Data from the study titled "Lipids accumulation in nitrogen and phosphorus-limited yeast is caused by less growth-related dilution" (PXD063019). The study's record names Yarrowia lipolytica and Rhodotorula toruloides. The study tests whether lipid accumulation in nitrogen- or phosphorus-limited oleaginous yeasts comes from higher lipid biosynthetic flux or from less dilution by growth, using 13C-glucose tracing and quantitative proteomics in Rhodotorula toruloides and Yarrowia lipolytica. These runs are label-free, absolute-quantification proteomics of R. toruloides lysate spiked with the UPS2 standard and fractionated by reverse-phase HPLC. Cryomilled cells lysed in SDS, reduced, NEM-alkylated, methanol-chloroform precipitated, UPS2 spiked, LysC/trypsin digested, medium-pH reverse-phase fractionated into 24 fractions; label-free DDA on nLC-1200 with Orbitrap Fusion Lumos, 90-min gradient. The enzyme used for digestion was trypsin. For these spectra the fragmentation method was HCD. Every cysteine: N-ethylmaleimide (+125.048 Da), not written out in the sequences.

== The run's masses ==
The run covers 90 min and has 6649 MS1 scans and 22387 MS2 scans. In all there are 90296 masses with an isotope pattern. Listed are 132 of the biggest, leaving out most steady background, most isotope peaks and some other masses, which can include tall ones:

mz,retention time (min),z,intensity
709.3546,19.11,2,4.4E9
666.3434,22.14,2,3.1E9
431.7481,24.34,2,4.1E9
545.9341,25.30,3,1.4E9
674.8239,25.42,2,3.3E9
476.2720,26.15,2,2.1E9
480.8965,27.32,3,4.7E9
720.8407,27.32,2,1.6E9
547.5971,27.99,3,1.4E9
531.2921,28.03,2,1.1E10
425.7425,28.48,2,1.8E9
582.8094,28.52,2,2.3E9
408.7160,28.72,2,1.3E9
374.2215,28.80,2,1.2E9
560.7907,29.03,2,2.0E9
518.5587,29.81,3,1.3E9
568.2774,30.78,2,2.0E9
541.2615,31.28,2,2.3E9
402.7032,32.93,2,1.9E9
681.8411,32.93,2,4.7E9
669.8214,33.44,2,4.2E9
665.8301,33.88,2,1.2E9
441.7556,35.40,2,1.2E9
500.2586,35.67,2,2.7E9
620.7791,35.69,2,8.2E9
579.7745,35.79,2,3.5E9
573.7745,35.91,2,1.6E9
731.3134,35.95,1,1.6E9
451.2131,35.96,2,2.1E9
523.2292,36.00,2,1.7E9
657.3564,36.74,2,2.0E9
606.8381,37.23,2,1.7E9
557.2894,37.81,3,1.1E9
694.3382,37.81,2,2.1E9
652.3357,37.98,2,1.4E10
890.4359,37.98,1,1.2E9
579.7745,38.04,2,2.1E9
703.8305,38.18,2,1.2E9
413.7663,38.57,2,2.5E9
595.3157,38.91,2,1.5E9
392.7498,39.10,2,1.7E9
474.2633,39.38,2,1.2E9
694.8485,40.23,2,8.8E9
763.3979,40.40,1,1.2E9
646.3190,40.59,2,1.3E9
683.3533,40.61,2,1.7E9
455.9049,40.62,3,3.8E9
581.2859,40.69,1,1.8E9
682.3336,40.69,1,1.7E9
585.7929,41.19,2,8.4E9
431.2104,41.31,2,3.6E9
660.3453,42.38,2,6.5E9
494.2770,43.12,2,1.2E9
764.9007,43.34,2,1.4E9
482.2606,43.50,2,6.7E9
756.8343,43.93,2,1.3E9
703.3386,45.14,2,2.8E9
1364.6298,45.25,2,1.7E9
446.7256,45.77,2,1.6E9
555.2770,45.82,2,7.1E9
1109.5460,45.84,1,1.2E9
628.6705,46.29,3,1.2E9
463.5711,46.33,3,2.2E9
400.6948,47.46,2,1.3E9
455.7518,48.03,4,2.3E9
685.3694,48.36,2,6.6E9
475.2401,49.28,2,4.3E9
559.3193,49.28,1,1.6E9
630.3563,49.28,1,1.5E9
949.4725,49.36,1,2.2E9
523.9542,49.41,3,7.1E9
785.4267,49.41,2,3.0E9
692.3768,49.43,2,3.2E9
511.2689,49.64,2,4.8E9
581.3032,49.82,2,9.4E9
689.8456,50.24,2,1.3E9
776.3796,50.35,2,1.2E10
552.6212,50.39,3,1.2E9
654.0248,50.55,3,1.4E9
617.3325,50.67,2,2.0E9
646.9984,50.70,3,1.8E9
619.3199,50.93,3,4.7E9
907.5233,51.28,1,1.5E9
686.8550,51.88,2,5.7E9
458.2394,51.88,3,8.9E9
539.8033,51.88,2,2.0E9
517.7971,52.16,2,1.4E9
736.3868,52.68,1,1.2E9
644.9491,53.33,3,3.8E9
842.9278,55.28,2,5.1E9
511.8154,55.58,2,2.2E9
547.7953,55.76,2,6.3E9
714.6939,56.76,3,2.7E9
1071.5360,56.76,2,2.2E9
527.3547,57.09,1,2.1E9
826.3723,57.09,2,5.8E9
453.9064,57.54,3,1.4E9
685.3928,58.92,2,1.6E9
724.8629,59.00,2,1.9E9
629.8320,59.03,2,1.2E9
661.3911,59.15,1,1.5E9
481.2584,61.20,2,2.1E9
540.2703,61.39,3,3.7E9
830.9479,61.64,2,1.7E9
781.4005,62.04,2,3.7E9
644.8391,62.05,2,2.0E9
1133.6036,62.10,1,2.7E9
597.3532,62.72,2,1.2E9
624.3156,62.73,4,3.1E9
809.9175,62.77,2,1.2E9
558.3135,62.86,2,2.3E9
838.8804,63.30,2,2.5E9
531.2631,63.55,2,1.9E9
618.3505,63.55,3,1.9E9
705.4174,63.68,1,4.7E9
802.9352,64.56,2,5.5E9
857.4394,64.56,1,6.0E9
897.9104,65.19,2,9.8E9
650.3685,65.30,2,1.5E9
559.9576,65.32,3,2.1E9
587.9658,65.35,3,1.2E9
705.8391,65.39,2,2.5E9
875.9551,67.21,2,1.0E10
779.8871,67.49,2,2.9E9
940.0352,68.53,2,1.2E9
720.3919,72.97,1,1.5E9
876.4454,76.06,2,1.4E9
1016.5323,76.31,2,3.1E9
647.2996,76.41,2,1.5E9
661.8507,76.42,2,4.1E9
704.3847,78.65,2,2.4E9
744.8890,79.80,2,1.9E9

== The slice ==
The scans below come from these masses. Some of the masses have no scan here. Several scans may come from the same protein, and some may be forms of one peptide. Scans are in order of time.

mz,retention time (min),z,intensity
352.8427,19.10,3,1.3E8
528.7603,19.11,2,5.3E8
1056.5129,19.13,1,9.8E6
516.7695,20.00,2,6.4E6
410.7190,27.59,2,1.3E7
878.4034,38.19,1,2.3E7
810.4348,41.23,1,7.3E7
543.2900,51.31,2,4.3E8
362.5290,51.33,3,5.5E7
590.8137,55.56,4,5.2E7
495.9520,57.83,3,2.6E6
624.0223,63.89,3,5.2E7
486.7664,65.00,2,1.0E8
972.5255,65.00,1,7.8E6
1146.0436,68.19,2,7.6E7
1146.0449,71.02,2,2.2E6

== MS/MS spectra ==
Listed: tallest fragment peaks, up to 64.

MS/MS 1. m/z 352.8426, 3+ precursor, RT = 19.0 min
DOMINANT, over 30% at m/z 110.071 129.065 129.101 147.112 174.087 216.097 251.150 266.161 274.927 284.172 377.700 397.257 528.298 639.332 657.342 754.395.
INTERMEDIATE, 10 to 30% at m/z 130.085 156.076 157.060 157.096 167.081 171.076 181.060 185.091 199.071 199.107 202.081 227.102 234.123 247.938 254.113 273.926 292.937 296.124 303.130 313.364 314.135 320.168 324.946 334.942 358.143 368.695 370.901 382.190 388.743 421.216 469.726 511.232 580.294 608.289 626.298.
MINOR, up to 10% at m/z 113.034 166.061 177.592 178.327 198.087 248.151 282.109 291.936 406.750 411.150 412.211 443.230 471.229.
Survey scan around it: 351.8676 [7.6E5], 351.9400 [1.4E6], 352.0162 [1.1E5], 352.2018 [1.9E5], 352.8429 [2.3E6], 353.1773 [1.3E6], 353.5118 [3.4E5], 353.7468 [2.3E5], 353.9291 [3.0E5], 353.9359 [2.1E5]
Possible peptides: {"TNSPEMIHK": "secure"}
Fragment matches:
110.071,Imm-H
129.101,y1-H2O
130.085,y1-NH3
147.112,y1
157.096,internal-SP-CO
167.081,internal-SP-H2O
174.087,internal-NS-CO
185.091,internal-SP
198.087,b2-H2O
199.071,b2-NH3
199.107,internal-PE-CO
202.081,internal-NS
216.097,b2
227.102,internal-PE
251.150,internal-IH
266.161,y2-H2O
284.172,y2
296.124,internal-SPE-H2O
303.130,b3
314.135,internal-SPE
320.168,y5-H2O²⁺
358.143,internal-PEM
368.695,y6-H2O²⁺
377.700,y6²⁺
382.190,internal-MIH
397.257,y3
412.211,y7-H2O²⁺
421.216,y7²⁺
469.726,y8-NH3²⁺
471.229,internal-PEMI
511.232,internal-EMIH
528.298,y4
608.289,internal-PEMIH
639.332,y5-H2O
657.342,y5
754.395,y6

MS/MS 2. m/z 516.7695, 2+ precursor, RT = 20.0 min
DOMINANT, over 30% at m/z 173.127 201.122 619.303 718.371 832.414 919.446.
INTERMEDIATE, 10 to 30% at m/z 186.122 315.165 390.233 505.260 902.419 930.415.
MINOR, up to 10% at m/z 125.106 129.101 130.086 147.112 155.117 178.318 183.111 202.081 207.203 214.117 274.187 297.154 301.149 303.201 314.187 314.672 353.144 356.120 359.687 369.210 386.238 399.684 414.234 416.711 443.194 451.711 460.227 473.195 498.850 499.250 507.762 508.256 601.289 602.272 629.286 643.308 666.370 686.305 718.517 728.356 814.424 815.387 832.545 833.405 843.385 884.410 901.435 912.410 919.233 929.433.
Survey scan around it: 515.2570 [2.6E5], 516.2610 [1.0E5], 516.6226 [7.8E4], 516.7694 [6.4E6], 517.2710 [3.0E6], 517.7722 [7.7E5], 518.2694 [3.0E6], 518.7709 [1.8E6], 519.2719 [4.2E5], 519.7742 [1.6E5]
Possible peptides: {"LSNVNDSGVK": "secure"}
Fragment matches:
129.101,y1-H2O
130.086,y1-NH3
147.112,y1
173.127,a2
183.111,b2-H2O
186.122,internal-NV-CO
201.122,b2
202.081,internal-SN
214.117,internal-NV
297.154,b3-H2O
301.149,y6-H2O²⁺
303.201,y3
315.165,b3
359.687,y7²⁺
386.238,a4
390.233,y4
414.234,b4
416.711,y8²⁺
451.711,y9-NH3²⁺
460.227,y9²⁺
505.260,y5
507.762,prec-H2O²⁺
508.256,prec-NH3²⁺
601.289,y6-H2O
602.272,y6-NH3
619.303,y6
643.308,b6
718.371,y7
815.387,y8-NH3
832.414,y8
901.435,y9-H2O
902.419,y9-NH3
919.446,y9

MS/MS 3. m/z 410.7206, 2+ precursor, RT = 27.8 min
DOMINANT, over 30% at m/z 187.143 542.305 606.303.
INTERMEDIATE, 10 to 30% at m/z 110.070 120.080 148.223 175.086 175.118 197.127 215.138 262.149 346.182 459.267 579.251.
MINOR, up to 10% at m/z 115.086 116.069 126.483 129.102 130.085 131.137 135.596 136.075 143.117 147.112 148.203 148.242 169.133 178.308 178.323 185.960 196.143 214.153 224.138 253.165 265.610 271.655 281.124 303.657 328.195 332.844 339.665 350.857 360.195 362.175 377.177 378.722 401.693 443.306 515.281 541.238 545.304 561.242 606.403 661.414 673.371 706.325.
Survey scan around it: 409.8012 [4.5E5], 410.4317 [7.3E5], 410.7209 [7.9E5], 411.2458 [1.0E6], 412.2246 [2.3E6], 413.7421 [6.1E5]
Possible peptides: {"TIM(ox)LGNR": "probable"}
Fragment matches:
175.118,y1
187.143,a2
197.127,b2-H2O
215.138,b2
271.655,y5-CH4SO²⁺
303.657,y5²⁺
328.195,y6-CH4SO²⁺
346.182,y3
360.195,y6²⁺
362.175,b3
378.722,prec-CH4SO²⁺
459.267,y4
542.305,y5-CH4SO
606.303,y5

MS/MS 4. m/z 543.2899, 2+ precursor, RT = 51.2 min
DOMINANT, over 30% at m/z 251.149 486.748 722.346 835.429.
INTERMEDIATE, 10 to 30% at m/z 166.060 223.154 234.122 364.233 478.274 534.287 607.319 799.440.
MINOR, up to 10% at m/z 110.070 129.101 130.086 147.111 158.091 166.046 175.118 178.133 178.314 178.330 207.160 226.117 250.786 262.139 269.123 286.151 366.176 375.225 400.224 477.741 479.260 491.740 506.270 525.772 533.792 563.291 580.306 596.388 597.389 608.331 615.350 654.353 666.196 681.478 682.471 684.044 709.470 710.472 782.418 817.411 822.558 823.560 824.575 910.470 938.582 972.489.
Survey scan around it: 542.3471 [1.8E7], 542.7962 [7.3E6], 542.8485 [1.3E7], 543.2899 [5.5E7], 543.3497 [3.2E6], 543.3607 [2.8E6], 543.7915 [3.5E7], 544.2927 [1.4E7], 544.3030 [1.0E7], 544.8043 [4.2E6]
Possible peptides: {"IHLDTPFSR": "secure"}
Fragment matches:
110.070,Imm-H
158.091,y1-NH3
175.118,y1
223.154,a2
251.149,b2
364.233,b3
366.176,internal-HLD
477.741,y8-H2O²⁺
479.260,b4
486.748,y8²⁺
506.270,y4
534.287,prec-H2O²⁺
580.306,b5
607.319,y5
722.346,y6
817.411,y7-H2O
835.429,y7
972.489,y8
Probable second peptide in the scan: RVVLQILDK (2+), giving y1 147.111, y2 262.139, y3 375.225, b5 596.388, b6 709.470, b7 822.558

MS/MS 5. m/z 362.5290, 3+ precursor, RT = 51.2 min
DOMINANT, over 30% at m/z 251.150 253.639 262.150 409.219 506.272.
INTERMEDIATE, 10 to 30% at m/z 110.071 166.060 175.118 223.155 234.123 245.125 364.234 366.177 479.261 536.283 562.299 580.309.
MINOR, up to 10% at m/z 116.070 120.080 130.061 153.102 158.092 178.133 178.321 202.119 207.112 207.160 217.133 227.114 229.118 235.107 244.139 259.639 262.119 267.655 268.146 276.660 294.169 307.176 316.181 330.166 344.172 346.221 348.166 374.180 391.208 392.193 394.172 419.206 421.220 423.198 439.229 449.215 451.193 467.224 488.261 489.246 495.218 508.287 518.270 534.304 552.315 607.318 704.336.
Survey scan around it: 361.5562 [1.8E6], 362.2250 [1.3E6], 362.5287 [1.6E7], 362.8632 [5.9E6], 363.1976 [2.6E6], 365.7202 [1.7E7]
The same neutral mass as scan 4, at another charge and at about the same time. Shared peaks include scan 4's b2, b3, b4, b5, y1, y4 and y5.
Possible peptides: {"IHLDTPFSR": "secure"}
Fragment matches:
110.071,Imm-H
120.080,Imm-F
158.092,y1-NH3
175.118,y1
207.112,internal-FS-CO
223.155,a2
229.118,internal-LD
235.107,internal-FS
244.139,y2-H2O
245.125,y2-NH3
251.150,b2
253.639,y4²⁺
262.150,y2
330.166,internal-LDT
346.221,b3-H2O
364.234,b3
366.177,internal-HLD
391.208,y3-H2O
392.193,y3-NH3
409.219,y3
467.224,internal-HLDT
479.261,b4
488.261,y4-H2O
489.246,y4-NH3
506.272,y4
552.315,a5
562.299,b5-H2O
580.309,b5
607.318,y5
704.336,y6-H2O

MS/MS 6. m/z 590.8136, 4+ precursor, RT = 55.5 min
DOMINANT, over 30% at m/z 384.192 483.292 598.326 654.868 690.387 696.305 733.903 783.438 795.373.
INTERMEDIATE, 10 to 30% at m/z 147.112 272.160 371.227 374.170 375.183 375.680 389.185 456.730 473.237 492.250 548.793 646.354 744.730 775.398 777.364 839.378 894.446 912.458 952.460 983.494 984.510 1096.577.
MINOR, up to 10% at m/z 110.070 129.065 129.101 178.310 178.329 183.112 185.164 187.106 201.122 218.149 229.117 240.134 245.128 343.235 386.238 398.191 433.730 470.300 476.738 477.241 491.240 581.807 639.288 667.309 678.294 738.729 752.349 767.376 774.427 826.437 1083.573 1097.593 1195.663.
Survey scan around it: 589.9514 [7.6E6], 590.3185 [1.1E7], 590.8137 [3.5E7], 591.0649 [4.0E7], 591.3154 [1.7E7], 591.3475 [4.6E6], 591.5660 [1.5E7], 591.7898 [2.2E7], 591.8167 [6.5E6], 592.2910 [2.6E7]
Possible peptides: {"GATGHSQGVVSALVIAHEYPPAAK": "secure"}
Fragment matches:
110.070,Imm-H
129.065,b2
129.101,y1-H2O
147.112,y1
187.106,internal-VS
201.122,y2-NH3
218.149,y2
240.134,internal-PAA
272.160,y3-NH3
371.227,internal-VSAL
386.238,y4
389.185,b9-H2O²⁺
398.191,b9²⁺
456.730,y8²⁺
483.292,y5
491.240,b11²⁺
492.250,y9²⁺
548.793,y10²⁺
598.326,y11²⁺
639.288,b7
646.354,y6
654.868,y12²⁺
678.294,b8-H2O
690.387,y13²⁺
696.305,b8
733.903,y14²⁺
744.730,y22³⁺
767.376,a9
774.427,y15-H2O²⁺
775.398,y7
777.364,b9-H2O
783.438,y15²⁺
795.373,b9
894.446,b10
912.458,y8
983.494,y9
1096.577,y10

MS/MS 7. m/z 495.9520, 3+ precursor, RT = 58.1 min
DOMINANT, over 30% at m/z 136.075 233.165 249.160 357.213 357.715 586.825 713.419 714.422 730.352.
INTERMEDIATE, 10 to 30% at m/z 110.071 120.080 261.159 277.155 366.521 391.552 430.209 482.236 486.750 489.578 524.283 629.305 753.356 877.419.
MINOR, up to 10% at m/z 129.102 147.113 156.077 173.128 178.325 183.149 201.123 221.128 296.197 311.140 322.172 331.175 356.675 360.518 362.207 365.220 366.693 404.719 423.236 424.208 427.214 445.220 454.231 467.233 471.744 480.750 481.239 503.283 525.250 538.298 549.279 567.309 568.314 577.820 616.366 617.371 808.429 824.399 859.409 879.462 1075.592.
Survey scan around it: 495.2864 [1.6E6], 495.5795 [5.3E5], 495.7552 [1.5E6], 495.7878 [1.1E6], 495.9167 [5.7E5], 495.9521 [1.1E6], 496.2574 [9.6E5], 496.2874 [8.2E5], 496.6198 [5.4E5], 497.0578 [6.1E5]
Possible peptides: {"LSIPPVAPEGLQHK": "favoured"}
Fragment matches:
110.071,Imm-H
129.102,y1-H2O
147.113,y1
173.128,a2
201.123,b2
296.197,b3-H2O
391.552,y11³⁺
404.719,y7²⁺
538.298,y10²⁺
577.820,y11-H2O²⁺
586.825,y11²⁺
808.429,y7
879.462,y8
1075.592,y10

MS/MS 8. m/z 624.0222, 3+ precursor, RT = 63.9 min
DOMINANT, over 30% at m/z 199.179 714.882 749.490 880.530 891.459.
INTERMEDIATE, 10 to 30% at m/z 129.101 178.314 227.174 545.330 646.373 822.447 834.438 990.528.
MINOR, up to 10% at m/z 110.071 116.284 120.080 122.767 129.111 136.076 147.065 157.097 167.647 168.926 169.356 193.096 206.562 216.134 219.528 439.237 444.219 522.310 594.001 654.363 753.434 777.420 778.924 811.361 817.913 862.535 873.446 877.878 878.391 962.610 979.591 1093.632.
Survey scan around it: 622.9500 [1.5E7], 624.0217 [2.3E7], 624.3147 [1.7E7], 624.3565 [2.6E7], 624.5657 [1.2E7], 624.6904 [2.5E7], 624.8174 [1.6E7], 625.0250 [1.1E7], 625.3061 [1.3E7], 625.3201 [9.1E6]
Possible peptides: {"LLSKPPLMVGGMTPTTVK": "secure"}
Fragment matches:
129.101,y1-H2O
157.097,internal-VG
199.179,a2
216.134,internal-SK
227.174,b2
439.237,internal-PPLM
545.330,y5
646.373,y6
654.363,b13-H2O²⁺
714.882,y14²⁺
749.490,b7
777.420,y7
778.924,y15²⁺
822.447,y16²⁺
834.438,y8
873.446,y9-H2O
880.530,b8
891.459,y9
979.591,b9
990.528,y10
1093.632,b11

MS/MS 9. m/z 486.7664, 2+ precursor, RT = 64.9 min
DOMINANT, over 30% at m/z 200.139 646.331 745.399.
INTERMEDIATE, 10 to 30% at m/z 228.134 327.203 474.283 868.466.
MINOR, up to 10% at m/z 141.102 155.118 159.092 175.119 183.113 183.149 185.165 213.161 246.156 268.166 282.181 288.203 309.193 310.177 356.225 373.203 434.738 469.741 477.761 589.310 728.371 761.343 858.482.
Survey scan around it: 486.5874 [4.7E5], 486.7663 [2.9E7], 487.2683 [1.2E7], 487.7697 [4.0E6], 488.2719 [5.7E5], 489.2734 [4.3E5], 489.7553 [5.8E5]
Possible peptides: {"NLVGDWIR": "secure"}
Fragment matches:
159.092,Imm-W
175.119,y1
185.165,internal-LV-CO
200.139,a2
213.161,internal-LV
228.134,b2
288.203,y2
309.193,b3-H2O
310.177,b3-NH3
327.203,b3
373.203,y6²⁺
474.283,y3
477.761,prec-H2O²⁺
589.310,y4
646.331,y5
728.371,y6-NH3
745.399,y6
858.482,y7

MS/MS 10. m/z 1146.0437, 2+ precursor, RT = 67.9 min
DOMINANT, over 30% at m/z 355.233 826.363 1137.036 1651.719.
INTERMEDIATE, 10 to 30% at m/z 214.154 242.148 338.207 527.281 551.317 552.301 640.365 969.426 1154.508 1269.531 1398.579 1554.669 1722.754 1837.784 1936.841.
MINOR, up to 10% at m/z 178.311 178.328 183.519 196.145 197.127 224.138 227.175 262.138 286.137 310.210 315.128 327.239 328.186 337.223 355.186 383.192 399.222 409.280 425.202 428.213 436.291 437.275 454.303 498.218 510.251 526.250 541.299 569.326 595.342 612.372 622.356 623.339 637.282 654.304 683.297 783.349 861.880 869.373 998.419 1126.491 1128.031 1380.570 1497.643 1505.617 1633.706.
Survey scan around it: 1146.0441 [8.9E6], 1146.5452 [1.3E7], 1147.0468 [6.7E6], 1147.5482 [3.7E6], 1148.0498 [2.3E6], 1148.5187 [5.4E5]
Possible peptides: {"QLIVDAPGVEDGQWEQTYDK": "secure"}
Fragment matches:
214.154,a2
224.138,b2-H2O
227.175,internal-LI
242.148,b2
262.138,y2
286.137,internal-VDA
327.239,a3
328.186,internal-IVD
337.223,b3-H2O
338.207,b3-NH3
355.233,b3
383.192,internal-VDAP
399.222,internal-IVDA
425.202,y3
436.291,b4-H2O
437.275,b4-NH3
454.303,b4
498.218,internal-PGVED
526.250,y4
551.317,b5-H2O
552.301,b5-NH3
569.326,b5
612.372,a6
622.356,b6-H2O
623.339,b6-NH3
637.282,y5-NH3
640.365,b6
654.304,y5
783.349,y6
826.363,y14²⁺
861.880,y15²⁺
969.426,y7
1137.036,prec-H2O²⁺
1154.508,y9
1269.531,y10
1380.570,y11-H2O
1398.579,y11
1497.643,y12
1554.669,y13
1633.706,y14-H2O
1651.719,y14
1722.754,y15
1837.784,y16
1936.841,y17

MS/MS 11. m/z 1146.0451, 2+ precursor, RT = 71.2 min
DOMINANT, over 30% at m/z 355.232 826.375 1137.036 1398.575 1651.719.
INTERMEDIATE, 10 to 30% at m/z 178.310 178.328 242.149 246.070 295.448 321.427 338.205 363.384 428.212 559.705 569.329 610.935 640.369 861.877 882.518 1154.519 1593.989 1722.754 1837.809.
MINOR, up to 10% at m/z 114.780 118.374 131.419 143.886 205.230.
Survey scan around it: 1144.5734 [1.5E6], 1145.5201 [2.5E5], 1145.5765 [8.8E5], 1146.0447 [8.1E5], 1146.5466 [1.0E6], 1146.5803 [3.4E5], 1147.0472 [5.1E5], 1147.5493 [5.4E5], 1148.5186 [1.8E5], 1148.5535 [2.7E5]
Same precursor as scan 10, but 3 min later. The peaks in common include scan 10's b6, y9, y11, y14, y14²⁺, y15, y15²⁺ and y16.
Possible peptides: {"QLIVDAPGVEDGQWEQTYDK": "probable"}
Fragment matches:
242.149,b2
338.205,b3-NH3
355.232,b3
569.329,b5
640.369,b6
826.375,y14²⁺
861.877,y15²⁺
1137.036,prec-H2O²⁺
1154.519,y9
1398.575,y11
1651.719,y14
1722.754,y15
1837.809,y16

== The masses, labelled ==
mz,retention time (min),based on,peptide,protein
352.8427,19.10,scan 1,TNSPEMIHK,Pyruvate kinase (A0A0K3CAL1)
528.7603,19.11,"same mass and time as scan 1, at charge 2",TNSPEMIHK,Pyruvate kinase (A0A0K3CAL1)
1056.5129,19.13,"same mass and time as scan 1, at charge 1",TNSPEMIHK,Pyruvate kinase (A0A0K3CAL1)
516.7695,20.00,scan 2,LSNVNDSGVK,BY PROTMAP: gi|342319354|gb|EGU11303.1| Fatty acid synthase [Rhodotorula glutinis ATCC 204091] (A0A0K3C7H0)
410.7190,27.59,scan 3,TIM(ox)LGNR,BY PROTMAP: gi|342319354|gb|EGU11303.1| Fatty acid synthase [Rhodotorula glutinis ATCC 204091] (A0A0K3C7H0)
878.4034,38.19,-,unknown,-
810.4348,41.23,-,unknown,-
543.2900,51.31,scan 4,IHLDTPFSR,BY PROTMAP: gi|342319354|gb|EGU11303.1| Fatty acid synthase [Rhodotorula glutinis ATCC 204091] (A0A0K3C7H0)
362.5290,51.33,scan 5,IHLDTPFSR,BY PROTMAP: gi|342319354|gb|EGU11303.1| Fatty acid synthase [Rhodotorula glutinis ATCC 204091] (A0A0K3C7H0)
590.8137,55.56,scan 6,GATGHSQGVVSALVIAHEYPPAAK,BY PROTMAP: gi|342319354|gb|EGU11303.1| Fatty acid synthase [Rhodotorula glutinis ATCC 204091] (A0A0K3C7H0)
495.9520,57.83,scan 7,LSIPPVAPEGLQHK (uncertain),"Pyruvate kinase (A0A0K3CAL1), if the peptide is right"
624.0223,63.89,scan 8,LLSKPPLMVGGMTPTTVK,BY PROTMAP: gi|342319354|gb|EGU11303.1| Fatty acid synthase [Rhodotorula glutinis ATCC 204091] (A0A0K3C7H0)
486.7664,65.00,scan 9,NLVGDWIR,BY PROTMAP: gi|342319354|gb|EGU11303.1| Fatty acid synthase [Rhodotorula glutinis ATCC 204091] (A0A0K3C7H0)
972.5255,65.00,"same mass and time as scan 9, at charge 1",NLVGDWIR,BY PROTMAP: gi|342319354|gb|EGU11303.1| Fatty acid synthase [Rhodotorula glutinis ATCC 204091] (A0A0K3C7H0)
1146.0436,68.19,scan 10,QLIVDAPGVEDGQWEQTYDK,BY PROTMAP: gi|342319354|gb|EGU11303.1| Fatty acid synthase [Rhodotorula glutinis ATCC 204091] (A0A0K3C7H0)
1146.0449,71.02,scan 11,QLIVDAPGVEDGQWEQTYDK,BY PROTMAP: gi|342319354|gb|EGU11303.1| Fatty acid synthase [Rhodotorula glutinis ATCC 204091] (A0A0K3C7H0)

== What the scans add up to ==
- Scans 2, 3, 4, 5, 6, 8, 9, 10 and 11: 7 peptides of BY PROTMAP: gi|342319354|gb|EGU11303.1| Fatty acid synthase [Rhodotorula glutinis ATCC 204091] (FGENESH: predicted gene_1.266, A0A0K3C7H0). These scans cover residues 339-362, 614-620, 657-683, 904-923, 1031-1038 and 1044-1053 of its 1302 residues.